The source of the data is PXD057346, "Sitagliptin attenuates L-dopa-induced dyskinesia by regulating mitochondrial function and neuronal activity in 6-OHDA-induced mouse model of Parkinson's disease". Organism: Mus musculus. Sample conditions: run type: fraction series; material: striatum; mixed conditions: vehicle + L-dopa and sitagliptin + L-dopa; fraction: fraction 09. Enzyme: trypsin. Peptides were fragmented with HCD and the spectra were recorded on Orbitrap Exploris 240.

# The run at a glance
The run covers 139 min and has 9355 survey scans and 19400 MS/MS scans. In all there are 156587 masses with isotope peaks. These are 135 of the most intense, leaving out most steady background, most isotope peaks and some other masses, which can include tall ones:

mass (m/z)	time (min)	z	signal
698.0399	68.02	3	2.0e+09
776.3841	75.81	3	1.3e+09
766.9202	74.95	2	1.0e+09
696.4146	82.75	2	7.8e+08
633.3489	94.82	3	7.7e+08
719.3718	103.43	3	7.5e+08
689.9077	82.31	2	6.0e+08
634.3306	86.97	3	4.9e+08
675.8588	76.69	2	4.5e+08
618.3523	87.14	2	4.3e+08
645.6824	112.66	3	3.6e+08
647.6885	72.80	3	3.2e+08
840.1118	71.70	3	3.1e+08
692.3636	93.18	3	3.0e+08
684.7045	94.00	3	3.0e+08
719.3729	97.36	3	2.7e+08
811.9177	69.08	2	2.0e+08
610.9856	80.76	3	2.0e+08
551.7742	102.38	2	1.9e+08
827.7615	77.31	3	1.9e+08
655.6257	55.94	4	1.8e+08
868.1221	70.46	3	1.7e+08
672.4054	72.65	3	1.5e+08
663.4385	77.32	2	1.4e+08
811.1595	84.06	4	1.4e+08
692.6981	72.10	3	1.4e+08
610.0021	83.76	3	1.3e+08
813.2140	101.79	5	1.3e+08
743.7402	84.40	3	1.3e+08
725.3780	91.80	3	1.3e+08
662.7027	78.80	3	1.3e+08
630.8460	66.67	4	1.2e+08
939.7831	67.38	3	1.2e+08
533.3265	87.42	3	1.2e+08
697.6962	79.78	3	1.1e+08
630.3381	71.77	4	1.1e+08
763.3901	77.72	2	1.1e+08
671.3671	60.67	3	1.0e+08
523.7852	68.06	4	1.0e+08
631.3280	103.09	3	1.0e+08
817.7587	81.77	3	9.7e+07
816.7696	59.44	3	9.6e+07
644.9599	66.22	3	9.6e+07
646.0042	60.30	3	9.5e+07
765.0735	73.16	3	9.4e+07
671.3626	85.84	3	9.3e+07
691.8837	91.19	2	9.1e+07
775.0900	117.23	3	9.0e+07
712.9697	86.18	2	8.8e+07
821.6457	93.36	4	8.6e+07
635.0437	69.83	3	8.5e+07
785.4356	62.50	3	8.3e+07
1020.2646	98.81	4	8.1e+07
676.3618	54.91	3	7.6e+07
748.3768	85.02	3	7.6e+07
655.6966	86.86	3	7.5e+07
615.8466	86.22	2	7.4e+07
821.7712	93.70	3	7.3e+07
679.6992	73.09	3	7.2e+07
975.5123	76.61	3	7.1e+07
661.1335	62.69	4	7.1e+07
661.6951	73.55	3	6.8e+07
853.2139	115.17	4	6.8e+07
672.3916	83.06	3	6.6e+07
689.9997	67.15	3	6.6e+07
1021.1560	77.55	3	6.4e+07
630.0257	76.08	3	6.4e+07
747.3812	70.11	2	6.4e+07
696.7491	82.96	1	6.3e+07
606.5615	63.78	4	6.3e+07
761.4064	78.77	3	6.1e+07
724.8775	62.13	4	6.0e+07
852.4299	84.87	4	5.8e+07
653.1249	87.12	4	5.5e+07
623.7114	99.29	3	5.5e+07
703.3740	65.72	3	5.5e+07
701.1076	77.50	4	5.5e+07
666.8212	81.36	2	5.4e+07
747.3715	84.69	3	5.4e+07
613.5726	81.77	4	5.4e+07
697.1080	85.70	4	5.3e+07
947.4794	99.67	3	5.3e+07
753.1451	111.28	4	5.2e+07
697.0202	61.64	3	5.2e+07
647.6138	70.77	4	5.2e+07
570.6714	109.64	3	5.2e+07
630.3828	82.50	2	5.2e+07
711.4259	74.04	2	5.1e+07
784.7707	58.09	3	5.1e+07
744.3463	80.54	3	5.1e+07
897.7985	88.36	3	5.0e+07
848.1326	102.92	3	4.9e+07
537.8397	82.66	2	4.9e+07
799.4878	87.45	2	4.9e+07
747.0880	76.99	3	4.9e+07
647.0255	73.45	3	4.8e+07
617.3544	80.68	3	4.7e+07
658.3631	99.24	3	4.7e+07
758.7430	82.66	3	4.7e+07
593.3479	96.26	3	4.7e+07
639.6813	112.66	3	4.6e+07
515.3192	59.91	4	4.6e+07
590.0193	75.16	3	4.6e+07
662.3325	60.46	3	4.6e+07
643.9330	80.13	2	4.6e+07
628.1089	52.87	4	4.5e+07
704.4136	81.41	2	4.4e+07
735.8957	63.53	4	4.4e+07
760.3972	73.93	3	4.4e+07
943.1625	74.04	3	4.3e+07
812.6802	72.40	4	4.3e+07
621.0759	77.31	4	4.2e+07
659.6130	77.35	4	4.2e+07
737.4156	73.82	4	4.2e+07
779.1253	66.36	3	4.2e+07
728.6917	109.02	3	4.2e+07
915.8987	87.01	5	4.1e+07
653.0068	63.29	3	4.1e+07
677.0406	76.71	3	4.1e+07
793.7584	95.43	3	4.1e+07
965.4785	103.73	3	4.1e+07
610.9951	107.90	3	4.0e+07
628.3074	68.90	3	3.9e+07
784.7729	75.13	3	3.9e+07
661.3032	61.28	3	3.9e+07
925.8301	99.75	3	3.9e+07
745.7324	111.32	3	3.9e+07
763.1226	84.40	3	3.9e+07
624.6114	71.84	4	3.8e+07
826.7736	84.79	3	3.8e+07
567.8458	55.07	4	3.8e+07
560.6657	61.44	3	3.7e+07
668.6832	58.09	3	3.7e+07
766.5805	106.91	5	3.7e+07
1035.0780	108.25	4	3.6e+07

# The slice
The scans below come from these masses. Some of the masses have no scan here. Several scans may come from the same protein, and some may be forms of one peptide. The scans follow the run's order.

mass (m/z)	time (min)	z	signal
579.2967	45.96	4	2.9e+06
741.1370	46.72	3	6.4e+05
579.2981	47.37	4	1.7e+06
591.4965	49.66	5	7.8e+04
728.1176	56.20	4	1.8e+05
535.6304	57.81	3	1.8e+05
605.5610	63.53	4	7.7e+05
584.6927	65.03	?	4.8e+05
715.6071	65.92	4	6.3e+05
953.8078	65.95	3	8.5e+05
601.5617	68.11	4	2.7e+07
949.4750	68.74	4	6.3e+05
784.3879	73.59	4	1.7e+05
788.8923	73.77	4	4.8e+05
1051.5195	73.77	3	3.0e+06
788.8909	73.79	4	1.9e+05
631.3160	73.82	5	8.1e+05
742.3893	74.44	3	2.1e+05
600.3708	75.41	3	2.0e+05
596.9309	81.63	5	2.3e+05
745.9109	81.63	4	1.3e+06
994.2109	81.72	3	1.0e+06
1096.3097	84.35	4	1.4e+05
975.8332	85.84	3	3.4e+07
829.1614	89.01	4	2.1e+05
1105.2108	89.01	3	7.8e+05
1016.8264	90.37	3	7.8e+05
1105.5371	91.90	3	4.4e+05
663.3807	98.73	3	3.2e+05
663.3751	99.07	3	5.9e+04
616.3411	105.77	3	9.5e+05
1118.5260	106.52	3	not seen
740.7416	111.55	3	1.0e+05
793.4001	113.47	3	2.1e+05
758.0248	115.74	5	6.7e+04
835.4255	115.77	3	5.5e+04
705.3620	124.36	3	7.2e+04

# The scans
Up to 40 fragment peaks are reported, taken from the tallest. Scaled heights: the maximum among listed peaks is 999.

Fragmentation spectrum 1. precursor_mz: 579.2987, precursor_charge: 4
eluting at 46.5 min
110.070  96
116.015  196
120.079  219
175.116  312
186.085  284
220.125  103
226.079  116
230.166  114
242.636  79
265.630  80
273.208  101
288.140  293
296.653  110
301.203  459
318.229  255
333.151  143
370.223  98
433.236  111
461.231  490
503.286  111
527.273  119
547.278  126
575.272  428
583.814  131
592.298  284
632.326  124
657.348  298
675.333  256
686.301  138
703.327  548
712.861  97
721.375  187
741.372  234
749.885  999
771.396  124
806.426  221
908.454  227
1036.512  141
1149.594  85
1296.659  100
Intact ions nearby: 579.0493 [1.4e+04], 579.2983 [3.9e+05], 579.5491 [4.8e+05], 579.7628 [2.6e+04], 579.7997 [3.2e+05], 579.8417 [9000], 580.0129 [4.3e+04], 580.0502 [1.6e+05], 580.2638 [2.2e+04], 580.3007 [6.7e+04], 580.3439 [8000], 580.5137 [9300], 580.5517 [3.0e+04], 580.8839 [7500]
Peptide: (+229.16)-AC(+57.02)NQLGQFLQHRETNLR, 0.99
Identified fragments: immonium H = 110.070, immonium F = 120.079, y1 = 175.116, int GQ = 186.085, intact tag = 230.166, a1 = 273.208, b1 = 301.203, int GQF = 333.151, a2 = 433.236, b2 = 461.231, y4 = 503.286, y8++ = 527.273, a3 = 547.278, b3 = 575.272, y9++ = 583.814, y5 = 632.326, y10++ = 657.348, a4 = 675.333, b4-NH3 = 686.301, b4 = 703.327, y11-NH3++ = 712.861, y11++ = 721.375, y12-NH3++ = 741.372, y12++ = 749.885, y6-NH3 = 771.396, y13++ = 806.426, y7-NH3 = 908.454, y8-NH3 = 1036.512, y9-NH3 = 1149.594, y10-NH3 = 1296.659

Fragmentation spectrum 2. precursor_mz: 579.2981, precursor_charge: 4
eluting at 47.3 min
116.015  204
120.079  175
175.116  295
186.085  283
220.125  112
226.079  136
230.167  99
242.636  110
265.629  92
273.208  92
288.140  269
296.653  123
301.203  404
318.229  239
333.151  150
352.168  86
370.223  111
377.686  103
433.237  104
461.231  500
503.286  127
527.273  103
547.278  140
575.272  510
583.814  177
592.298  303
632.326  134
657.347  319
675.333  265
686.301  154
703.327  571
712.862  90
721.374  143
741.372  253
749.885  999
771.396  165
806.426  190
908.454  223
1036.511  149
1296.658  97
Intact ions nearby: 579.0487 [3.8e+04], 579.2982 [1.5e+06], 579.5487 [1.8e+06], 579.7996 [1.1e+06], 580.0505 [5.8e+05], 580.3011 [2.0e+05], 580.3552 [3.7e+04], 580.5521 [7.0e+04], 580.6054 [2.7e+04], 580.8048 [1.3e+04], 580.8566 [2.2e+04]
The same precursor as scan 1. The peaks in common include scan 1's y4, y5, y8++, y9++, y10++, y11++, y12++ and y13++.
Peptide: (+229.16)-AC(+57.02)NQLGQFLQHRETNLR, 0.99
Identified fragments: immonium F = 120.079, y1 = 175.116, int GQ = 186.085, intact tag = 230.167, a1 = 273.208, b1 = 301.203, int GQF = 333.151, a2 = 433.237, b2 = 461.231, y4 = 503.286, y8++ = 527.273, a3 = 547.278, b3 = 575.272, y9++ = 583.814, y5 = 632.326, y10++ = 657.347, a4 = 675.333, b4-NH3 = 686.301, b4 = 703.327, y11-NH3++ = 712.862, y11++ = 721.374, y12-NH3++ = 741.372, y12++ = 749.885, y6-NH3 = 771.396, y13++ = 806.426, y7-NH3 = 908.454, y8-NH3 = 1036.511, y10-NH3 = 1296.658

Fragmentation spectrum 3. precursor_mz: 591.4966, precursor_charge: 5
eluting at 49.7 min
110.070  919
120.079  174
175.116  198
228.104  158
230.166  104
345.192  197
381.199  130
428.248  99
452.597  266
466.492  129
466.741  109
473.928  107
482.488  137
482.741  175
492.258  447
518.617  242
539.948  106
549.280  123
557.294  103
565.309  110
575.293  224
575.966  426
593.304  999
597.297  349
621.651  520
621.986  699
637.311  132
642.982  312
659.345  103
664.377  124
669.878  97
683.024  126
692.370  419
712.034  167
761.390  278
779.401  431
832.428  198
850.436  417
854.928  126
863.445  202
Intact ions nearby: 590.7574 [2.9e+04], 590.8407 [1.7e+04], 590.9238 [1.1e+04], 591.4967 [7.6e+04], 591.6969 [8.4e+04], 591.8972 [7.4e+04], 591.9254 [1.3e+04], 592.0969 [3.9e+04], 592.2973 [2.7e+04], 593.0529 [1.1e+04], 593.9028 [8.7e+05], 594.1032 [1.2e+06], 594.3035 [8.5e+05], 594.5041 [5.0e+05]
Peptide: (+229.16)-DFTVSALHGDM(+15.99)DQK(+229.16)ERDVIM(+15.99)R, 0.90
Identified fragments: immonium H = 110.070, immonium F = 120.079, y1 = 175.116, intact tag = 230.166, b1 = 345.192, y9+++ = 473.928, b2 = 492.258, a3 = 565.309, b3-H2O = 575.293, b3 = 593.304, a4 = 664.377, b4 = 692.370, b5-H2O = 761.390, b5 = 779.401, b6-H2O = 832.428, b6 = 850.436

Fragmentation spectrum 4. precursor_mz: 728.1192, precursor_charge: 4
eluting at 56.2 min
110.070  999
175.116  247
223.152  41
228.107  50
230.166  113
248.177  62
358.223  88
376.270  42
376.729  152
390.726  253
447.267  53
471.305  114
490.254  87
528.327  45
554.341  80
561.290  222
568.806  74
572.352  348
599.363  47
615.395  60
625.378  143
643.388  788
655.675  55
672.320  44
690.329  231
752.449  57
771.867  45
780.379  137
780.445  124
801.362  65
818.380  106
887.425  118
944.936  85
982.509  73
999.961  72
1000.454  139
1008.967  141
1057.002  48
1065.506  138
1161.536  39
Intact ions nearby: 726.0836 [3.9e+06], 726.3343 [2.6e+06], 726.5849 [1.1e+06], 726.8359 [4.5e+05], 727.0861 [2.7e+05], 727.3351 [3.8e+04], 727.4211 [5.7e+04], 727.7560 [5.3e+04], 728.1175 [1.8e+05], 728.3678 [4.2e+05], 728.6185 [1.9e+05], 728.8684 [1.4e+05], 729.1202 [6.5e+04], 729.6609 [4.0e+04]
Peptide: (+229.16)-QLTAHLQDVN(+0.98)RELTNQQEASVER, 0.95
Identified fragments: immonium H = 110.070, y1 = 175.116, intact tag = 230.166, b1 = 358.223, b5++ = 390.726, b6++ = 447.267, b2 = 471.305, y4 = 490.254, b3-H2O = 554.341, y5 = 561.290, b8++ = 568.806, b3 = 572.352, a4 = 615.395, b4-H2O = 625.378, b4 = 643.388, y6-H2O = 672.320, y6 = 690.329, a5 = 752.449, y13-NH3++ = 771.867, y13++ = 780.379, b5 = 780.445, y7-NH3 = 801.362, y7 = 818.380, y15++ = 887.425, y16++ = 944.936, b15++ = 982.509, y17-H2O++ = 999.961, y17-NH3++ = 1000.454, y17++ = 1008.967, y18-NH3++ = 1057.002, y18++ = 1065.506, y10 = 1161.536

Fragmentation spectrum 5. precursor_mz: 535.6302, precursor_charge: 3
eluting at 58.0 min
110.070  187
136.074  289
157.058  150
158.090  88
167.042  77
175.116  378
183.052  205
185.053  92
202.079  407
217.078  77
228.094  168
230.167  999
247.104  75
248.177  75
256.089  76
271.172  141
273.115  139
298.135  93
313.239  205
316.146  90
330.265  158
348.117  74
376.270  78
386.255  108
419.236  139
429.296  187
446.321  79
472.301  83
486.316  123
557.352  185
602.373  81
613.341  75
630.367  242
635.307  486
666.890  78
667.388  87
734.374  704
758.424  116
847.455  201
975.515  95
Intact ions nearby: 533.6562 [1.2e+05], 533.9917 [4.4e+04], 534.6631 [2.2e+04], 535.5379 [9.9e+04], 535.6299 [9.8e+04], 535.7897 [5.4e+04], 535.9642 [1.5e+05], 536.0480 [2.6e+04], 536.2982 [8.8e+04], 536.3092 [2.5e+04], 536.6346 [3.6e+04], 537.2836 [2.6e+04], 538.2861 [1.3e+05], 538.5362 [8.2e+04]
Peptide: SNAK(+229.16)QIVSEMLR, 0.99
Identified fragments: y1-NH3 = 158.090, y1 = 175.116, b2-NH3 = 185.053, b2 = 202.079, int SE = 217.078, intact tag = 230.167, b3-NH3 = 256.089, y2-NH3 = 271.172, b3 = 273.115, int VSE-H2O = 298.135, int VSE = 316.146, int SEM = 348.117, y3 = 419.236, int AK(+229.16) = 429.296, int K(+229.16)Q = 486.316, int AK(+229.16)Q = 557.352, a4 = 602.373, b4-NH3 = 613.341, b4 = 630.367, y5 = 635.307, y9++ = 666.890, y9++ 13C = 667.388, y6 = 734.374, b5 = 758.424, y7 = 847.455, y8 = 975.515

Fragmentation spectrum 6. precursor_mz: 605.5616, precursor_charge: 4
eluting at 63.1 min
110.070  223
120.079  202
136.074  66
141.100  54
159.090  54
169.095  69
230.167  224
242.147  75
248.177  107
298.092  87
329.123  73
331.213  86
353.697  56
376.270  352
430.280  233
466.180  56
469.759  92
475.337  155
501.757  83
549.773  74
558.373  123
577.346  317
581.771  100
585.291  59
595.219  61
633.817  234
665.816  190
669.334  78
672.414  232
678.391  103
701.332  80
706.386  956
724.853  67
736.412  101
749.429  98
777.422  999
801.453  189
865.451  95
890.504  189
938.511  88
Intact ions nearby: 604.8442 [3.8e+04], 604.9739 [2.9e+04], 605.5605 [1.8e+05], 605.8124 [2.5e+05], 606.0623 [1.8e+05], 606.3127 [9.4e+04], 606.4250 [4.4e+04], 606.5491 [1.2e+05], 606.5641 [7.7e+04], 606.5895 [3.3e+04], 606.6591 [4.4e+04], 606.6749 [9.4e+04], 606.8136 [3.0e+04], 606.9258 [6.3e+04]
Peptide: (+229.16)-TVFEALQAPAC(+57.02)HENM(+15.99)VK(+229.16), 0.99
Identified fragments: immonium H = 110.070, immonium F = 120.079, int AP-CO = 141.100, int AP = 169.095, intact tag = 230.167, int LQ = 242.147, int C(+57.02)H = 298.092, int PAC(+57.02) = 329.123, b1 = 331.213, y1 = 376.270, b2 = 430.280, int PAC(+57.02)H = 466.180, y6-CH4SO++ = 469.759, y2 = 475.337, y6++ = 501.757, y7-CH4SO++ = 549.773, y3-CH4SO = 558.373, b3 = 577.346, y7++ = 581.771, int PAC(+57.02)HE = 595.219, y9-CH4SO++ = 633.817, y9++ = 665.816, y10-CH4SO++ = 669.334, y4-CH4SO = 672.414, a4 = 678.391, y10++ = 701.332, b4 = 706.386, y4 = 736.412, a5 = 749.429, b5 = 777.422, y5-CH4SO = 801.453, y5 = 865.451, b6 = 890.504, y6-CH4SO = 938.511

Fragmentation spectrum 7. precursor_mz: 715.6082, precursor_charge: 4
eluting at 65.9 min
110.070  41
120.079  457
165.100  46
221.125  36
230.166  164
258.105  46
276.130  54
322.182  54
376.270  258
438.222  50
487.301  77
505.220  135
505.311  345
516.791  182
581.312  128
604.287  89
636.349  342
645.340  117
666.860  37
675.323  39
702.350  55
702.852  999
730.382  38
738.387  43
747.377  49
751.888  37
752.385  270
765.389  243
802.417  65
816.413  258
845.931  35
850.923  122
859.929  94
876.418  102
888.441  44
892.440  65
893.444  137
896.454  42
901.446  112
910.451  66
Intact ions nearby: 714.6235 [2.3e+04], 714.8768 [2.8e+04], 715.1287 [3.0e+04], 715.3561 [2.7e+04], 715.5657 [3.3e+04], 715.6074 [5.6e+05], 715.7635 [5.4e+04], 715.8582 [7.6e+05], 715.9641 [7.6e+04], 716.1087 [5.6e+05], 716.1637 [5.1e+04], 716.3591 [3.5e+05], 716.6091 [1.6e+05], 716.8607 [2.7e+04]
Peptide: (+229.16)-C(+57.02)DVAK(+229.16)EQDVQSTFQEMEK(+229.16), 0.99
Identified fragments: immonium F = 120.079, intact tag = 230.166, int EQ = 258.105, int FQ = 276.130, y1 = 376.270, y5-H2O++ = 438.222, y2-H2O = 487.301, b2 = 505.220, y2 = 505.311, b5++ = 516.791, b6++ = 581.312, b3 = 604.287, y3 = 636.349, b7++ = 645.340, b4 = 675.323, b8++ = 702.852, int K(+229.16)EQD = 730.382, y4-H2O = 747.377, b9++ = 752.385, y4 = 765.389, b10++ = 816.413, b11-H2O++ = 850.923, b11++ = 859.929, y5-NH3 = 876.418, y5 = 893.444, b12-H2O++ = 901.446, b12++ = 910.451

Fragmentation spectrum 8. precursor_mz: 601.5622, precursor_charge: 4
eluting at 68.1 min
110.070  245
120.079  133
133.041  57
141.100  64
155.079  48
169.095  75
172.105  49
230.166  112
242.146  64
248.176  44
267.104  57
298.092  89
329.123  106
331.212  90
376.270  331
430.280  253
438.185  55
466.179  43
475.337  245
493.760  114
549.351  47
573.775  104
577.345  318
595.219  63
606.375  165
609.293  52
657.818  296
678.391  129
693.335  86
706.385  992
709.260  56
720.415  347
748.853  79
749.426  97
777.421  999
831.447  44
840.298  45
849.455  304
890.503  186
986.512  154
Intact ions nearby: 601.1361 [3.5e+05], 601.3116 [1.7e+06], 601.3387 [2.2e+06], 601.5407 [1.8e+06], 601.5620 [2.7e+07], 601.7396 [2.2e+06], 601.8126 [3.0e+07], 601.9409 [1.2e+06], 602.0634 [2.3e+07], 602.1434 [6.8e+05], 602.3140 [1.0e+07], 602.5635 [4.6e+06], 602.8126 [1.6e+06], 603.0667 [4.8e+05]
Compared with scan 6, the neutral mass is about 16.00 Da lighter. Recurring here: that scan's b1, b2, b3, b4, b5, b6, y1 and y2. Shifted by that mass, divided by the ion's charge: that scan's y4 to 720.415, y5 to 849.455, y6++ to 493.760, y7++ to 573.775, y9++ to 657.818.
Peptide: (+229.16)-TVFEALQAPAC(+57.02)HENMVK(+229.16), 0.99
Identified fragments: immonium H = 110.070, immonium F = 120.079, immonium C(cam) = 133.041, int AP-CO = 141.100, int AP = 169.095, intact tag = 230.166, int LQ = 242.146, int HE = 267.104, int C(+57.02)H = 298.092, int PAC(+57.02) = 329.123, b1 = 331.212, y1 = 376.270, b2 = 430.280, int PAC(+57.02)H = 466.179, y2 = 475.337, y6++ = 493.760, a3 = 549.351, y7++ = 573.775, b3 = 577.345, int PAC(+57.02)HE = 595.219, y3 = 606.375, y8++ = 609.293, y9++ = 657.818, a4 = 678.391, y10++ = 693.335, b4 = 706.385, int PAC(+57.02)HEN = 709.260, y4 = 720.415, y11-NH3++ = 748.853, a5 = 749.426, b5 = 777.421, y5-H2O = 831.447, y5 = 849.455, b6 = 890.503, y6 = 986.512

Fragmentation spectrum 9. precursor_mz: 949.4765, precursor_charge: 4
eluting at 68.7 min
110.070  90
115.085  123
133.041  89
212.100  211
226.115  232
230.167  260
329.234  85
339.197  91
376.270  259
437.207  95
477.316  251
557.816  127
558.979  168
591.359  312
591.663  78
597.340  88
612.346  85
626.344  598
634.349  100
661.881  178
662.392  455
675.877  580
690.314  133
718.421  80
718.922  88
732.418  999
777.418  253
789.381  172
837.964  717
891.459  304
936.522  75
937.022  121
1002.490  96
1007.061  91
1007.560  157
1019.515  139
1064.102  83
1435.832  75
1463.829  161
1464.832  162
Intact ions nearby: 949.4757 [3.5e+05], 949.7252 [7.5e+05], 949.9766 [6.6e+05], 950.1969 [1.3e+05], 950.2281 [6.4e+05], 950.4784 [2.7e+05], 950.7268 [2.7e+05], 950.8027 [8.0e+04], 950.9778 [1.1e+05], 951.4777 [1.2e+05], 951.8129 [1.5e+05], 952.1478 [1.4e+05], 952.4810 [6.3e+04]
Peptide: (+229.16)-VVNSSRLEHVLPNPQLLC(+57.02)C(+57.02)DNTQNDANTK(+229.16), 0.99
Identified fragments: immonium H = 110.070, immonium C(cam) = 133.041, int PN = 212.100, int PQ = 226.115, intact tag = 230.167, b1 = 329.234, int PQL = 339.197, y1 = 376.270, int PNPQ = 437.207, y2 = 477.316, b8++ = 557.816, b13+++ = 558.979, y3 = 591.359, b4-NH3 = 612.346, b9++ = 626.344, y4 = 662.392, b10++ = 675.877, b11++ = 732.418, y5 = 777.418, b13++ = 837.964, y6 = 891.459, y7-NH3 = 1002.490, b16++ = 1007.061, b16++ 13C = 1007.560, y7 = 1019.515, a11 = 1435.832, b11 = 1463.829, b11 13C = 1464.832

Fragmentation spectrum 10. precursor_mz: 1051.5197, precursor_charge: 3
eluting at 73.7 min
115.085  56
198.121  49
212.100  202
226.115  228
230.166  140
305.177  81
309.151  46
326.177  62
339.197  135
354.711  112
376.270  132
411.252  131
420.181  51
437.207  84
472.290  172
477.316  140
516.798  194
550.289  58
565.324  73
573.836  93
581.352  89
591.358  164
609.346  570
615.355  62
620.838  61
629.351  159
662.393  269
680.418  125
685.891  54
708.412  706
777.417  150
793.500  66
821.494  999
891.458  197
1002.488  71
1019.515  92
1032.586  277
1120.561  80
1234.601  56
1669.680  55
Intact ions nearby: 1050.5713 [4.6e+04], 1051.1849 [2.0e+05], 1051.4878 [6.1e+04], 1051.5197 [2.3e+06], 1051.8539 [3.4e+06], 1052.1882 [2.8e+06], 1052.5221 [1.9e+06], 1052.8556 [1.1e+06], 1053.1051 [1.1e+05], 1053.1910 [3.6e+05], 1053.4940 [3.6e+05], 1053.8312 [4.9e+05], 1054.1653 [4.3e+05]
Against scan 9, this peptide measures about 642.34 Da lighter. Recurring here: that scan's y1, y2, y3, y4, y5, y6 and y7. Shifted by that mass, divided by the ion's charge: scan 9's b9++ to 305.177 (b3++ here), b10++ to 354.711 (b4++ here), b11 to 821.494 (b5 here), b11++ to 411.252 (b5++ here), b13++ to 516.798 (b7++ here).
Peptide: (+229.16)-LEHVLPNPQLLC(+57.02)C(+57.02)DNTQNDANTK(+229.16), 0.99
Identified fragments: int PQ-CO = 198.121, int PN = 212.100, int PQ = 226.115, intact tag = 230.166, b3++ = 305.177, int PNP = 309.151, int PQL = 339.197, b4++ = 354.711, y1 = 376.270, b5++ = 411.252, int PNPQ = 437.207, b2 = 472.290, y2 = 477.316, b7++ = 516.798, int PNPQL = 550.289, b8++ = 565.324, a3 = 581.352, y3 = 591.358, b3 = 609.346, b9-NH3++ = 620.838, b9++ = 629.351, y4 = 662.393, a4 = 680.418, b10++ = 685.891, b4 = 708.412, y5 = 777.417, a5 = 793.500, b5 = 821.494, y6 = 891.458, y7-NH3 = 1002.488, y7 = 1019.515, b7 = 1032.586, y8 = 1120.561, y9 = 1234.601, y12 = 1669.680

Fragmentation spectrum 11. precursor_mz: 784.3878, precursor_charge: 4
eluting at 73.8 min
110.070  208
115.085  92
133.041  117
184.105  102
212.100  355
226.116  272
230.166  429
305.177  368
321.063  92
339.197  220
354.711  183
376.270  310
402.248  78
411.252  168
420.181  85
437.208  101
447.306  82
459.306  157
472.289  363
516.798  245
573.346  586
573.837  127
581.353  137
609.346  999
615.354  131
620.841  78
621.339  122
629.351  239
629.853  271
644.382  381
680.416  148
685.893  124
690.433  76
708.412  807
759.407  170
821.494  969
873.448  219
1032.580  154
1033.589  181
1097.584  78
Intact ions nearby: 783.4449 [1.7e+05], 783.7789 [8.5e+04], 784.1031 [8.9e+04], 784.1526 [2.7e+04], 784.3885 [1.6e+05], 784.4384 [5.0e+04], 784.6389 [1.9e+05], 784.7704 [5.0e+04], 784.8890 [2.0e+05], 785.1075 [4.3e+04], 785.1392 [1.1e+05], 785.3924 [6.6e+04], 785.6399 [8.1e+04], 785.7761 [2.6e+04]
Compared with scan 10, this peptide measures about 18.02 Da lighter. The peaks in common include scan 10's b4++, b5, b5++, b7, b7++, b9++, b10++ and y1. Shifted by that mass: scan 10's y2 to 459.306, y3 to 573.346, y4 to 644.382, y5 to 759.407, y6 to 873.448.
Peptide: (+229.16)-LEHVLPNPQLLC(+57.02)C(+57.02)DNTQNDANT(-18.01)K(+229.16), 0.90
Identified fragments: immonium H = 110.070, immonium C(cam) = 133.041, int PN-CO = 184.105, int PN = 212.100, int PQ = 226.116, intact tag = 230.166, b3++ = 305.177, int C(+57.02)C(+57.02) = 321.063, int PQL = 339.197, b4++ = 354.711, y1 = 376.270, b5-H2O++ = 402.248, b5++ = 411.252, int PNPQ = 437.208, y2 = 459.306, b2 = 472.289, b7++ = 516.798, y3 = 573.346, a3 = 581.353, b3 = 609.346, b9-NH3++ = 620.841, b9++ = 629.351, b9++ 13C = 629.853, y4 = 644.382, a4 = 680.416, b10++ = 685.893, b4 = 708.412, y5 = 759.407, b5 = 821.494, y6 = 873.448, b7 = 1032.580, b7 13C = 1033.589

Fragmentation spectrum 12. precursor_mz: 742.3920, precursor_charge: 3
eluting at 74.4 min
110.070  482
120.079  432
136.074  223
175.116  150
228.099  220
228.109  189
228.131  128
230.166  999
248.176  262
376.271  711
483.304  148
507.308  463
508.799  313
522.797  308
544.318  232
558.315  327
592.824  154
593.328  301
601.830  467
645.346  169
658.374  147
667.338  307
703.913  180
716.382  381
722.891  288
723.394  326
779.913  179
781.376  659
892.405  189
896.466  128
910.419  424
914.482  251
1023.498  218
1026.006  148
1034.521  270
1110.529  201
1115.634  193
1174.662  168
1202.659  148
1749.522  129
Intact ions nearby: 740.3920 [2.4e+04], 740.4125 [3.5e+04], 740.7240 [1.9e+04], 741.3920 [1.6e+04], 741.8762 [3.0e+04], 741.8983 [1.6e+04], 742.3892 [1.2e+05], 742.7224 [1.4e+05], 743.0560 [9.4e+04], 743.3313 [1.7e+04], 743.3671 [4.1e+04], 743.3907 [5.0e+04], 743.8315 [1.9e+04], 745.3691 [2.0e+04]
Peptide: (+229.16)-EFRAPTLASLENC(+57.02)MK(+229.16), 0.99
Identified fragments: immonium F = 120.079, intact tag = 230.166, y1 = 376.271, y2 = 507.308, b7++ = 522.797, b8++ = 558.315, b9-H2O++ = 592.824, b9++ = 601.830, b3-NH3 = 645.346, b10++ = 658.374, y3 = 667.338, b4-NH3 = 716.382, b11++ = 722.891, b11++ 13C = 723.394, b12++ = 779.913, y4 = 781.376, y5-H2O = 892.405, y5 = 910.419, b6-NH3 = 914.482, y6 = 1023.498, y7 = 1110.529, b8 = 1115.634, a9 = 1174.662, b9 = 1202.659

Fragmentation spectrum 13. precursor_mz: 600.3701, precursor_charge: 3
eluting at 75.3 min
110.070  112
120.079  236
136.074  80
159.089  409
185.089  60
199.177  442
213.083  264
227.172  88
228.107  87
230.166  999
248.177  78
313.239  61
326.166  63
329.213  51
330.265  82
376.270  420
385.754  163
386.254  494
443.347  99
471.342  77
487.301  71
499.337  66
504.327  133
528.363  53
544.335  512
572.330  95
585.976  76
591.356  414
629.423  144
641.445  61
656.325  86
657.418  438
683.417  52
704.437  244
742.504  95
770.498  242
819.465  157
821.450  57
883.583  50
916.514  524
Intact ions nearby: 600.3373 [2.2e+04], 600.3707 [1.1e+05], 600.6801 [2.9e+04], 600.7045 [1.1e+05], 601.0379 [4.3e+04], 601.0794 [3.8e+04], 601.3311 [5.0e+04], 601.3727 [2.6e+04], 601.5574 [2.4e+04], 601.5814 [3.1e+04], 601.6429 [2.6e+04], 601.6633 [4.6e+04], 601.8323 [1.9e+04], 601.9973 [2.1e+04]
Peptide: ILWK(+229.16)IPDISQK(+229.16), 0.99
Identified fragments: immonium W = 159.089, int PD-CO = 185.089, a2 = 199.177, int PD = 213.083, b2 = 227.172, intact tag = 230.166, int IPD = 326.166, y1 = 376.270, b4++ = 385.754, int K(+229.16)I-CO = 443.347, int K(+229.16)I = 471.342, y2-NH3 = 487.301, y2 = 504.327, int WK(+229.16) = 544.335, y3 = 591.356, int LWK(+229.16) = 657.418, int K(+229.16)IPD = 683.417, y4 = 704.437, a4 = 742.504, b4 = 770.498, y5 = 819.465, b5 = 883.583, y6 = 916.514

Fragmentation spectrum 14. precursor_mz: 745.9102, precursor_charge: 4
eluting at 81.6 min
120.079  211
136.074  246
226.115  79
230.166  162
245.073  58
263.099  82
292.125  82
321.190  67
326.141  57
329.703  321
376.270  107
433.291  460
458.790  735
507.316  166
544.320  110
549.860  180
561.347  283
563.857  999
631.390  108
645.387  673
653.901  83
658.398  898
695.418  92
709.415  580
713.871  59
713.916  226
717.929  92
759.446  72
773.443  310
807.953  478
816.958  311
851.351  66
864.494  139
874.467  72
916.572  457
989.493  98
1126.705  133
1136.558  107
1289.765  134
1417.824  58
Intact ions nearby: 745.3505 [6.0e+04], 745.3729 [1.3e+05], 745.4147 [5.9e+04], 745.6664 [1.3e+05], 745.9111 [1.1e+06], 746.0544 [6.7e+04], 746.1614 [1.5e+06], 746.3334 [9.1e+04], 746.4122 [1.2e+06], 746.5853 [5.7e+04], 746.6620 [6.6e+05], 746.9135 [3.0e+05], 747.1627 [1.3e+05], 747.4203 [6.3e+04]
Peptide: (+229.16)-K(+229.16)TLDPLYQQSLVFDESPQGK(+229.16), 0.99
Identified fragments: immonium F = 120.079, immonium Y = 136.074, int PQ = 226.115, intact tag = 230.166, int DE = 245.073, int FD = 263.099, int YQ = 292.125, y4-NH3++ = 321.190, y4++ = 329.703, y1 = 376.270, y2 = 433.291, b4++ = 458.790, b5++ = 507.316, y3-NH3 = 544.320, y3 = 561.347, b6++ = 563.857, b7++ = 645.387, y4 = 658.398, b8++ = 709.415, b9++ = 773.443, b10-H2O++ = 807.953, b10++ = 816.958, b11-H2O++ = 864.494, y6 = 874.467, b4 = 916.572, y7 = 989.493, b6 = 1126.705, y8 = 1136.558, b7 = 1289.765, b8 = 1417.824

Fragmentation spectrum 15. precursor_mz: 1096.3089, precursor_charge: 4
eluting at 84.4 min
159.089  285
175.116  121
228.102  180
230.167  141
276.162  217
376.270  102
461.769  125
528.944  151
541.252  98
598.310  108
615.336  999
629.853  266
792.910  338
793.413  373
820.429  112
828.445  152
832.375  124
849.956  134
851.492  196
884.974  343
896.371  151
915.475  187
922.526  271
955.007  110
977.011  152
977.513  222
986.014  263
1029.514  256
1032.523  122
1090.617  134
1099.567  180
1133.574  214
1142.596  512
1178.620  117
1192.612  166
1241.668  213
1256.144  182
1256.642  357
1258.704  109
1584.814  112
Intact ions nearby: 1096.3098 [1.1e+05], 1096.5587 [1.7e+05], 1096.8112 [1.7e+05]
Peptide: (+229.16)-RSQIHAPAPAPNDLATTPESVQLQDSWVLNSNVPLETR via the M+1 peak, 0.85 or something unlisted, 0.15
Identified fragments: immonium W = 159.089, y1 = 175.116, intact tag = 230.167, y2 = 276.162, b6++ = 461.769, b13+++ = 528.944, int PESVQ = 541.252, y5-NH3 = 598.310, y5 = 615.336, b10++ = 629.853, b13++ = 792.910, b13++ 13C = 793.413, y7 = 828.445, b5 = 851.492, b15++ = 884.974, y8 = 915.475, b6 = 922.526, b17-H2O++ = 977.011, b17-NH3++ = 977.513, b17++ = 986.014, y9 = 1029.514, b8 = 1090.617, b20-H2O++ = 1133.574, y10 = 1142.596, y11 = 1241.668, b22++ = 1256.144, b22++ 13C = 1256.642, b10 = 1258.704, b13 = 1584.814

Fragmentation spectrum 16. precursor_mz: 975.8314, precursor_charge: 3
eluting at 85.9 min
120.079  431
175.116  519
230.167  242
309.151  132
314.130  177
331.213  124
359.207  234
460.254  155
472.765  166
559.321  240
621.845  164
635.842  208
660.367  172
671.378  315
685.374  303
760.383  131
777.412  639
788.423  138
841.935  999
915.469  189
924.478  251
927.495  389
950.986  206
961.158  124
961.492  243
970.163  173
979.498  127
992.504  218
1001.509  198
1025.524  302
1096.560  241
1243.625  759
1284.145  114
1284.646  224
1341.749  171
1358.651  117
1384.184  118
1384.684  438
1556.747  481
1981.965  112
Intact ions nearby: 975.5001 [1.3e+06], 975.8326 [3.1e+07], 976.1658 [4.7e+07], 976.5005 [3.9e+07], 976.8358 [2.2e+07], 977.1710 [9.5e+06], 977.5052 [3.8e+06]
Peptide: (+229.16)-ETVTQRPGATVPTDFATFPSSAFLR, 0.99
Identified fragments: immonium F = 120.079, y1 = 175.116, intact tag = 230.167, int PTD = 314.130, a1 = 331.213, b1 = 359.207, b2 = 460.254, b6++ = 472.765, b3 = 559.321, b10++ = 635.842, b4 = 660.367, b11++ = 685.374, y7-NH3 = 760.383, y7 = 777.412, b5 = 788.423, b14++ = 841.935, b15++ = 915.469, y8 = 924.478, b6-NH3 = 927.495, b16++ = 950.986, prec-NH3+++ = 970.163, b17-H2O++ = 992.504, b17++ = 1001.509, y9 = 1025.524, y10 = 1096.560, y11 = 1243.625, y24++ = 1284.145, y24++ 13C = 1284.646, y12 = 1358.651, y14 = 1556.747, y19 = 1981.965

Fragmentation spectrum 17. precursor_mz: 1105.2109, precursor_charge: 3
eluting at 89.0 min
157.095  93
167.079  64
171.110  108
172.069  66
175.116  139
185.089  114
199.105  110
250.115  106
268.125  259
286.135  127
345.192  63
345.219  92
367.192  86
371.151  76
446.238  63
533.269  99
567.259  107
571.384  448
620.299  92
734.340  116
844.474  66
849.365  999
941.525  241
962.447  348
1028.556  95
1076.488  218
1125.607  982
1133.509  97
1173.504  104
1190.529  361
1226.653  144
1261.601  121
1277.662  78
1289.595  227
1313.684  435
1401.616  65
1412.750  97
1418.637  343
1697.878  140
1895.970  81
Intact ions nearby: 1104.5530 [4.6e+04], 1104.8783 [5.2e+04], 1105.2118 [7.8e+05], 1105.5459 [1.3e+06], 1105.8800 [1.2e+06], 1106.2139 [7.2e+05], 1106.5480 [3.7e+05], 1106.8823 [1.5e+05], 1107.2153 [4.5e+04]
Peptide: (+229.16)-DTSSNDINGGVEPTPSTVSTPSPSADLLGLR, 0.99
Identified fragments: int GV = 157.095, int PS-H2O = 167.079, int LG = 171.110, int NG = 172.069, y1 = 175.116, int PS = 185.089, int PT = 199.105, int GVE-H2O = 268.125, int GVE = 286.135, b1 = 345.192, y3 = 345.219, int PSAD = 371.151, b2 = 446.238, b3 = 533.269, y5 = 571.384, b4 = 620.299, b5 = 734.340, y8 = 844.474, b6 = 849.365, y9 = 941.525, b7 = 962.447, y10 = 1028.556, b8 = 1076.488, y11 = 1125.607, b9 = 1133.509, b10-NH3 = 1173.504, b10 = 1190.529, y12 = 1226.653, a11 = 1261.601, b11 = 1289.595, y13 = 1313.684, b12-NH3 = 1401.616, y14 = 1412.750, b12 = 1418.637, y17 = 1697.878, y19 = 1895.970

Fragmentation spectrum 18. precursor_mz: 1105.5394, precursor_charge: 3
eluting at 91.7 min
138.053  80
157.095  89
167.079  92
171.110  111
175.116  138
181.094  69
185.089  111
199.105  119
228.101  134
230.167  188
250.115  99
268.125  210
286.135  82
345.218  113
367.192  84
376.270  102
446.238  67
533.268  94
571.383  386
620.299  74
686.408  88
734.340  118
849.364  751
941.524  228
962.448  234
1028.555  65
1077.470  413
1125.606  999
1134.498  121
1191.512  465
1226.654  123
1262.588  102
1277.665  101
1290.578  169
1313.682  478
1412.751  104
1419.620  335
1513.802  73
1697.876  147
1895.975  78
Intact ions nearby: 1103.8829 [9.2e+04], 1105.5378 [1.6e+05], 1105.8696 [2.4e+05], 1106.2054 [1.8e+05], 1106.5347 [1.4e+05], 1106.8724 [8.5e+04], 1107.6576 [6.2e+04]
Relative to scan 17, this peptide measures about 0.99 Da heavier. Shared peaks include that scan's y9, y10, y11, y12, y13, y14, y17 and y19. Moved by the same mass: scan 17's b8 to 1077.470, b9 to 1134.498, b10 to 1191.512, b11 to 1290.578, b12 to 1419.620.
Peptide: (+229.16)-DTSSNDIN(+0.98)GGVEPTPSTVSTPSPSADLLGLR, 0.99
Identified fragments: int GV = 157.095, int PS-H2O = 167.079, int LG = 171.110, y1 = 175.116, int PT-H2O = 181.094, int PS = 185.089, int PT = 199.105, intact tag = 230.167, int IN(+0.98)G = 286.135, y3 = 345.218, b2 = 446.238, b3 = 533.268, y5 = 571.383, b4 = 620.299, y6 = 686.408, b5 = 734.340, b6 = 849.364, y9 = 941.524, b7 = 962.448, y10 = 1028.555, b8 = 1077.470, y11 = 1125.606, b9 = 1134.498, b10 = 1191.512, y12 = 1226.654, a11 = 1262.588, b11 = 1290.578, y13 = 1313.682, y14 = 1412.751, b12 = 1419.620, y15 = 1513.802, y17 = 1697.876, y19 = 1895.975

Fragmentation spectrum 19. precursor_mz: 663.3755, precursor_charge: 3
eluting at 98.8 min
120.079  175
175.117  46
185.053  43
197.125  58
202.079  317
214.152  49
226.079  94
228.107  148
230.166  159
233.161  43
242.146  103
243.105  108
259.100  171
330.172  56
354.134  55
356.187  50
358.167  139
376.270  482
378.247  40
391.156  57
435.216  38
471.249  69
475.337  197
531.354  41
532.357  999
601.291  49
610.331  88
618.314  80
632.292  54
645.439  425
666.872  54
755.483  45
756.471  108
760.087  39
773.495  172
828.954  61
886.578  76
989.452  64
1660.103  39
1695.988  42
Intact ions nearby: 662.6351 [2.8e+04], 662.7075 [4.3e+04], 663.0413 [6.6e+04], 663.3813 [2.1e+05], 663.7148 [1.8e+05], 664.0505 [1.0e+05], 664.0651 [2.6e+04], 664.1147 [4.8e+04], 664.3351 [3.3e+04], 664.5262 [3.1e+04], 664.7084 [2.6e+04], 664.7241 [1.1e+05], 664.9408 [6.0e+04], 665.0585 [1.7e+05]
Peptide: NSGVLFENQLLQIGVK(+229.16), 0.99
Identified fragments: immonium F = 120.079, b2-NH3 = 185.053, b2 = 202.079, int QL-CO = 214.152, intact tag = 230.166, int QL = 242.146, int NQ = 243.105, b3 = 259.100, a4 = 330.172, int NQL = 356.187, b4 = 358.167, y1 = 376.270, int FEN = 391.156, b5 = 471.249, y2 = 475.337, y3 = 532.357, b6-NH3 = 601.291, b6 = 618.314, y4 = 645.439, y5-NH3 = 756.471, y5 = 773.495, y6 = 886.578, b9 = 989.452

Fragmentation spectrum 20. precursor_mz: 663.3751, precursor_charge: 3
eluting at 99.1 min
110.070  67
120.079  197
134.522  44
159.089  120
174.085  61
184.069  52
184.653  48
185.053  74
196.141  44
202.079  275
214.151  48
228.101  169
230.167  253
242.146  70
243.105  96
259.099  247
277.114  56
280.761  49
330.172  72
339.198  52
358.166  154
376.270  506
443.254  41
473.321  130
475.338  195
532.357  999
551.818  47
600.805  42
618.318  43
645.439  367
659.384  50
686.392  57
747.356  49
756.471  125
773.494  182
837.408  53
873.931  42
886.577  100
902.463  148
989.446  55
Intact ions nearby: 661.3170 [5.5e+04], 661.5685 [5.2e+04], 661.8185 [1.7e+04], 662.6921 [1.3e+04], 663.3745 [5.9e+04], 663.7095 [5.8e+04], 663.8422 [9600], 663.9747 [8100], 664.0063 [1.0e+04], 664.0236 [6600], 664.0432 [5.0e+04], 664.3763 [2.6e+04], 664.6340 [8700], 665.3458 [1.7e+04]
Same precursor as scan 19 and at about the same time. Recurring here: scan 19's b6, b9, y1, y2, y3, y4, y5 and y6.
Peptide: NSGVLFENQLLQIGVK(+229.16), 0.99
Identified fragments: immonium F = 120.079, a2 = 174.085, b2-H2O = 184.069, b2-NH3 = 185.053, b2 = 202.079, int QL-CO = 214.151, intact tag = 230.167, int QL = 242.146, int NQ = 243.105, b3 = 259.099, int FE = 277.114, a4 = 330.172, b4 = 358.166, y1 = 376.270, y2 = 475.338, y3 = 532.357, b6 = 618.318, y4 = 645.439, b7 = 747.356, y5-NH3 = 756.471, y5 = 773.494, y6 = 886.577, b9 = 989.446

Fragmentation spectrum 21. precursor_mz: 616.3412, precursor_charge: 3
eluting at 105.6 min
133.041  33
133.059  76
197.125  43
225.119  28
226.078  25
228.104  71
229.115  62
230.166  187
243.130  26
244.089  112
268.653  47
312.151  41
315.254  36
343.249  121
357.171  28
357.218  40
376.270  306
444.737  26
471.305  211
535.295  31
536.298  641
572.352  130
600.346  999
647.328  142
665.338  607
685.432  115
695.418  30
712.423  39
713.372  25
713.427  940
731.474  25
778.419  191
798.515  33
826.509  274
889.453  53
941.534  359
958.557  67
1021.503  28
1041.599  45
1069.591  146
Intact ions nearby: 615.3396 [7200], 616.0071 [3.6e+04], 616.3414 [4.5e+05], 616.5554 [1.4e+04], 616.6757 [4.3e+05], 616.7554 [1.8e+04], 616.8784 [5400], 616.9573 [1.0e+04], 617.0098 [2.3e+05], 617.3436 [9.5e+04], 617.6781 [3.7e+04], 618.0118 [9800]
Peptide: (+229.16)-LQELIDQLEC(+57.02)K(+229.16), 0.99
Identified fragments: immonium C(cam) = 133.041, int EL-H2O = 225.119, int ID = 229.115, intact tag = 230.166, int EL = 243.130, int DQ = 244.089, y2++ = 268.653, a1 = 315.254, b1 = 343.249, int IDQ = 357.171, y1 = 376.270, y5-H2O++ = 444.737, b2 = 471.305, y2 = 536.298, a3 = 572.352, b3 = 600.346, y3-H2O = 647.328, y3 = 665.338, a4 = 685.432, b4-H2O = 695.418, b4 = 713.427, y4 = 778.419, a5 = 798.515, b5 = 826.509, y5-NH3 = 889.453, b6 = 941.534, y6 = 1021.503, a7 = 1041.599, b7 = 1069.591

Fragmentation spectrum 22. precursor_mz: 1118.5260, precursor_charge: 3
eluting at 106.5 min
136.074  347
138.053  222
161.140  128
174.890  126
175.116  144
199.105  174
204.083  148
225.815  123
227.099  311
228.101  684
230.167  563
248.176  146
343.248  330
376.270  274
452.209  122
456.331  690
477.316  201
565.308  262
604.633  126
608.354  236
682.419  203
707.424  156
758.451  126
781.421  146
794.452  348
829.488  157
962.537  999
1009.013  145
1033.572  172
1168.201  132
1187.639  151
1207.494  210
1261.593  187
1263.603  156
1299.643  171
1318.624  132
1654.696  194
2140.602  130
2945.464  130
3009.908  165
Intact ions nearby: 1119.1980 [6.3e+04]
Peptide: (+229.16)-LLPEFDDSDYDDVPEEGPGAPASVMTK(+229.16) via the M+1 peak, 0.90
Identified fragments: immonium Y = 136.074, int PE-CO = 199.105, int PE = 227.099, intact tag = 230.167, b1 = 343.248, y1 = 376.270, b2 = 456.331, y2 = 477.316, y3 = 608.354, b4 = 682.419, y4 = 707.424, y5 = 794.452, b5 = 829.488, y7 = 962.537, y8 = 1033.572, y10 = 1187.639, b9 = 1261.593, b12 = 1654.696

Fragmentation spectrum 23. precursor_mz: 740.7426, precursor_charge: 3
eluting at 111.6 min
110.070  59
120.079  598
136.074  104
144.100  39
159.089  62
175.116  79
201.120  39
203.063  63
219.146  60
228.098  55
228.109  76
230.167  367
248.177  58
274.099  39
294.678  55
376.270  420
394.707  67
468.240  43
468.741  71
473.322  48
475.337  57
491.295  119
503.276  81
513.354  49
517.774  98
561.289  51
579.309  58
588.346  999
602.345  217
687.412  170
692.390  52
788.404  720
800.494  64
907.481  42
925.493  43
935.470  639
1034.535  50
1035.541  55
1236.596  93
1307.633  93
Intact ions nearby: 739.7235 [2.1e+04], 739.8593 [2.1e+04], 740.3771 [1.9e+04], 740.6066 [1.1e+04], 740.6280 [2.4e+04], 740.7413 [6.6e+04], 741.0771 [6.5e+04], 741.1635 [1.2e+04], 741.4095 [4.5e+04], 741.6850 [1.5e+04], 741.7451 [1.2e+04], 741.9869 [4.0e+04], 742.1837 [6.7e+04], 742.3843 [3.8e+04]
Peptide: (+229.16)-C(+57.02)LVGEFVSDALLVPDK(+229.16), 0.99
Identified fragments: immonium F = 120.079, int SD = 203.063, intact tag = 230.167, int SDA = 274.099, y3++ = 294.678, y1 = 376.270, y2 = 491.295, b2 = 503.276, y3 = 588.346, b3 = 602.345, y4 = 687.412, b5 = 788.404, y5 = 800.494, a6 = 907.481, b6 = 935.470, b7 = 1034.535, b7 13C = 1035.541, b9 = 1236.596, b10 = 1307.633

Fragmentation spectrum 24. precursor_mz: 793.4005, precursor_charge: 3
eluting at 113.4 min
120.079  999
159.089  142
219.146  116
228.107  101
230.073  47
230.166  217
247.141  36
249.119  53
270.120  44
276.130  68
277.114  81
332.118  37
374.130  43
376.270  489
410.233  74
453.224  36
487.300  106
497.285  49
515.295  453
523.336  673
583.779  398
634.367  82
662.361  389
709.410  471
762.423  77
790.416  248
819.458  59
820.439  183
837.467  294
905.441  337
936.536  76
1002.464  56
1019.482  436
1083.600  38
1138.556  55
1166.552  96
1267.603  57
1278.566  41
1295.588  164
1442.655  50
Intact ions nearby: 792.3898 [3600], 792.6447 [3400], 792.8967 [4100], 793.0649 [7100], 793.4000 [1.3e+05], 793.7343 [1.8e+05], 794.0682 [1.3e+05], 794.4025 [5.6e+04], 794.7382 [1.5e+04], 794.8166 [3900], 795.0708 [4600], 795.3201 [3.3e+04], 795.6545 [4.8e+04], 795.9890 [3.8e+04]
Peptide: (+229.16)-M(+15.99)FVLDEADEM(+15.99)LSRGFK(+229.16), 0.90
Identified fragments: immonium F = 120.079, intact tag = 230.166, y1 = 376.270, y2 = 523.336, y7 = 1083.600, a8 = 1138.556, b8 = 1166.552, b9 = 1295.588

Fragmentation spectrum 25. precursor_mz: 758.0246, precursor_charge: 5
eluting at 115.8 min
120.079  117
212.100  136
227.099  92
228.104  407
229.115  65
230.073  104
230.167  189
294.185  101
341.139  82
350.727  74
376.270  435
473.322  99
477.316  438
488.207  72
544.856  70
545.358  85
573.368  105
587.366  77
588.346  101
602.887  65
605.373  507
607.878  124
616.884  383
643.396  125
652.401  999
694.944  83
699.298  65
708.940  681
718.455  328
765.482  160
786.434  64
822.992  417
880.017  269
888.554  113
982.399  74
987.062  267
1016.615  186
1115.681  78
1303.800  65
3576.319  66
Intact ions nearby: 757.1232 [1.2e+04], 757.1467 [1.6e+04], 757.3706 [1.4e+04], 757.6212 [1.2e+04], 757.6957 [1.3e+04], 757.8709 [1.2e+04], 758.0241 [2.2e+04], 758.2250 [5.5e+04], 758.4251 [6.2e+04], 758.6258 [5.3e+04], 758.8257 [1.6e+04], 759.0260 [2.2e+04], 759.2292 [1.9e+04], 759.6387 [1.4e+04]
Peptide: (+229.16)-AK(+229.16)LLGFGSALLDNVDPNPENFVGAGIIQTK(+229.16), 0.99
Identified fragments: immonium F = 120.079, int PN = 212.100, int PE = 227.099, int LD = 229.115, int DN = 230.073, intact tag = 230.167, y3-H2O++ = 294.185, int NPE = 341.139, y4-H2O++ = 350.727, y1 = 376.270, y2 = 477.316, int PENF = 488.207, b6++ = 544.856, b6++ 13C = 545.358, b7++ = 573.368, y3-H2O = 587.366, y3-NH3 = 588.346, y3 = 605.373, b8-H2O++ = 607.878, b8++ = 616.884, b9-H2O++ = 643.396, b9++ = 652.401, int PNPENF = 699.298, b10++ = 708.940, y4 = 718.455, b11++ = 765.482, b12++ = 822.992, b13++ = 880.017, y6 = 888.554, b15++ = 987.062, y8 = 1016.615, y9 = 1115.681, b9 = 1303.800

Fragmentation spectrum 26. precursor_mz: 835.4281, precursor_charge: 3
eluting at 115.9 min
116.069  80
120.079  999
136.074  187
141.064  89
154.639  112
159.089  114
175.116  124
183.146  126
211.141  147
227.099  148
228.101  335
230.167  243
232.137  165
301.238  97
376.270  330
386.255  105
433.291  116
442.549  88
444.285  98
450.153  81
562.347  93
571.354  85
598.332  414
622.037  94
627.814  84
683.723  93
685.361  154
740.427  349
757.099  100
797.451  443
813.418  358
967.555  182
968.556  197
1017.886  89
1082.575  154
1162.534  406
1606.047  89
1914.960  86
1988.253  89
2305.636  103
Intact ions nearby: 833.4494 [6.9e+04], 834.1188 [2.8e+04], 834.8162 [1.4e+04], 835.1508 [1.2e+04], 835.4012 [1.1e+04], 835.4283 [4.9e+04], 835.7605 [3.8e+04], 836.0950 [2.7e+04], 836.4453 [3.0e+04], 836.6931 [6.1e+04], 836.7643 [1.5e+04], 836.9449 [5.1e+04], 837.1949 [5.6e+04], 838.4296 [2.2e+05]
Peptide: (+229.16)-VGPDSQFSDFLDGLGPAQLVGR, 0.99
Identified fragments: immonium F = 120.079, y1 = 175.116, intact tag = 230.167, y2 = 232.137, a1 = 301.238, b2 = 386.255, y4 = 444.285, b4 = 598.332, b5 = 685.361, y7 = 740.427, y8 = 797.451, b6 = 813.418, y10 = 967.555, y10 13C = 968.556, y11 = 1082.575, b9 = 1162.534

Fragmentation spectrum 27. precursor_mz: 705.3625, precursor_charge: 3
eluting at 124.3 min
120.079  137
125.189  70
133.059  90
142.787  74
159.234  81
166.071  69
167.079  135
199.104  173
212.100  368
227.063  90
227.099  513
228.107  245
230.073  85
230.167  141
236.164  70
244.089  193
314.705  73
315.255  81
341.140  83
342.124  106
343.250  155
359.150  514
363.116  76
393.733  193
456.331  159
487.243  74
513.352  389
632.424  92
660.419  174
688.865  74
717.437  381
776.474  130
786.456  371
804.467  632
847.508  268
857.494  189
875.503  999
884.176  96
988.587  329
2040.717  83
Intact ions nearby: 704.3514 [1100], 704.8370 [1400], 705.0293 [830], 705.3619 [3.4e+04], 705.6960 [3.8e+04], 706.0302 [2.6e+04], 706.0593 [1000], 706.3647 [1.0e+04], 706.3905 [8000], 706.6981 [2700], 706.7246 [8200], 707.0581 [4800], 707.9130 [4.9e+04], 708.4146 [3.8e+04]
Peptide: (+229.16)-LLGFGSALLDNVDPNPEN, 0.99
Identified fragments: immonium F = 120.079, y1 = 133.059, int PE-CO = 199.104, int PN = 212.100, int PE = 227.099, int DN = 230.073, intact tag = 230.167, y2-H2O = 244.089, a1 = 315.255, y3-H2O = 341.140, y3-NH3 = 342.124, b1 = 343.250, y3 = 359.150, b2 = 456.331, b3 = 513.352, a4 = 632.424, b4 = 660.419, b5 = 717.437, a6 = 776.474, b6-H2O = 786.456, b6 = 804.467, a7 = 847.508, b7-H2O = 857.494, b7 = 875.503, b8 = 988.587

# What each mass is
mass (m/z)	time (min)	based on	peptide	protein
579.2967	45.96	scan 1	(+229.16)-AC(+57.02)NQLGQFLQHRETNLR	Ap2a1 (or a close relative)
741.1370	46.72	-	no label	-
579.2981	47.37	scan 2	(+229.16)-AC(+57.02)NQLGQFLQHRETNLR	Ap2a1 (or a close relative)
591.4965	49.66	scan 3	(+229.16)-DFTVSALHGDM(+15.99)DQK(+229.16)ERDVIM(+15.99)R	Eif4a2
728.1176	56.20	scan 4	(+229.16)-QLTAHLQDVN(+0.98)RELTNQQEASVER	Dctn1
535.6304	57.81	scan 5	SNAK(+229.16)QIVSEMLR	Ap2a1
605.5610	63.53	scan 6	(+229.16)-TVFEALQAPAC(+57.02)HENM(+15.99)VK(+229.16)	Ap2a1
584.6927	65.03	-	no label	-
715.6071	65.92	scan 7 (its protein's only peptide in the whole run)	(+229.16)-C(+57.02)DVAK(+229.16)EQDVQSTFQEMEK(+229.16)	Cbr4 (rests on one peptide)
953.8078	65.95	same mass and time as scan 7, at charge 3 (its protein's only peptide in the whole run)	(+229.16)-C(+57.02)DVAK(+229.16)EQDVQSTFQEMEK(+229.16)	Cbr4 (rests on one peptide)
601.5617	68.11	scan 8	(+229.16)-TVFEALQAPAC(+57.02)HENMVK(+229.16)	Ap2a1
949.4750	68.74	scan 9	(+229.16)-VVNSSRLEHVLPNPQLLC(+57.02)C(+57.02)DNTQNDANTK(+229.16)	Sgip1
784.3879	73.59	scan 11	(+229.16)-LEHVLPNPQLLC(+57.02)C(+57.02)DNTQNDANT(-18.01)K(+229.16)	Sgip1
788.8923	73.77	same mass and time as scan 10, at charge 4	(+229.16)-LEHVLPNPQLLC(+57.02)C(+57.02)DNTQNDANTK(+229.16)	Sgip1
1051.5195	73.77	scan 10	(+229.16)-LEHVLPNPQLLC(+57.02)C(+57.02)DNTQNDANTK(+229.16)	Sgip1
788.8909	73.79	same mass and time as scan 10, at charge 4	(+229.16)-LEHVLPNPQLLC(+57.02)C(+57.02)DNTQNDANTK(+229.16)	Sgip1
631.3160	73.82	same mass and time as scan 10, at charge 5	(+229.16)-LEHVLPNPQLLC(+57.02)C(+57.02)DNTQNDANTK(+229.16)	Sgip1
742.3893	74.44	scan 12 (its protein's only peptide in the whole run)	(+229.16)-EFRAPTLASLENC(+57.02)MK(+229.16)	Sec63 (rests on one peptide)
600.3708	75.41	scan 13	ILWK(+229.16)IPDISQK(+229.16)	Sgip1
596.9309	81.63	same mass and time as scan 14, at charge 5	(+229.16)-K(+229.16)TLDPLYQQSLVFDESPQGK(+229.16)	Rims1
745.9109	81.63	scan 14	(+229.16)-K(+229.16)TLDPLYQQSLVFDESPQGK(+229.16)	Rims1
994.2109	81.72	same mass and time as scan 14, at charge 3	(+229.16)-K(+229.16)TLDPLYQQSLVFDESPQGK(+229.16)	Rims1
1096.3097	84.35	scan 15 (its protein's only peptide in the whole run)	(+229.16)-RSQIHAPAPAPNDLATTPESVQLQDSWVLNSNVPLETR via the M+1 peak	Tenm2 (rests on one peptide)
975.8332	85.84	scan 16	(+229.16)-ETVTQRPGATVPTDFATFPSSAFLR	Dctn1
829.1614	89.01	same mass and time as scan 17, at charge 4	(+229.16)-DTSSNDINGGVEPTPSTVSTPSPSADLLGLR	Ap2a1
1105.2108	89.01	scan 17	(+229.16)-DTSSNDINGGVEPTPSTVSTPSPSADLLGLR	Ap2a1
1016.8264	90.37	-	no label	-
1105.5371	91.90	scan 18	(+229.16)-DTSSNDIN(+0.98)GGVEPTPSTVSTPSPSADLLGLR	Ap2a1
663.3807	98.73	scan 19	NSGVLFENQLLQIGVK(+229.16)	Ap2a1
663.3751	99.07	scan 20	NSGVLFENQLLQIGVK(+229.16)	Ap2a1
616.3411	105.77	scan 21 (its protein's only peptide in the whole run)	(+229.16)-LQELIDQLEC(+57.02)K(+229.16)	Necab3 (rests on one peptide)
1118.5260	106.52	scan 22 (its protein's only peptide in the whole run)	(+229.16)-LLPEFDDSDYDDVPEEGPGAPASVMTK(+229.16) via the M+1 peak	Arap1 (rests on one peptide)
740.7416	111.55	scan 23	(+229.16)-C(+57.02)LVGEFVSDALLVPDK(+229.16)	App
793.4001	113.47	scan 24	(+229.16)-M(+15.99)FVLDEADEM(+15.99)LSRGFK(+229.16)	Eif4a2 (or a close relative)
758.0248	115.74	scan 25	(+229.16)-AK(+229.16)LLGFGSALLDNVDPNPENFVGAGIIQTK(+229.16)	Ap2a1
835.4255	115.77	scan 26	(+229.16)-VGPDSQFSDFLDGLGPAQLVGR	Rims1
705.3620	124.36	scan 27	(+229.16)-LLGFGSALLDNVDPNPEN	Ap2a1

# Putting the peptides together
- Scans 1, 2, 5, 6, 8, 17, 18, 19, 20, 25 and 27: 7 peptides of AP-2 complex subunit alpha-1 (Ap2a1, P17426). These scans cover residues 330-346, 400-411, 482-498, 634-664, 751-766 and 906-935 of its 977 residues. 1 of the peptides could also come from a close relative.
- Scans 3 and 24: 2 peptides of Eukaryotic initiation factor 4A-II (Eif4a2, P10630). These scans cover residues 179-194 and 297-317 of its 407 residues. 1 of the peptides could also come from a close relative.
- Scans 4 and 16: 2 peptides of Dynactin subunit 1 (Dctn1, O08788). These scans cover residues 522-544 and 1212-1236 of its 1281 residues.
- Scans 9, 10, 11 and 13: 3 peptides of SH3-containing GRB2-like protein 3-interacting protein 1 (Sgip1, Q8VD37). These scans cover residues 593-621 and 730-740 of its 806 residues.
- Scans 14 and 26: 2 peptides of Regulating synaptic membrane exocytosis protein 1 (Rims1, Q99NE5). These scans cover residues 1281-1302 and 1369-1388 of its 1463 residues.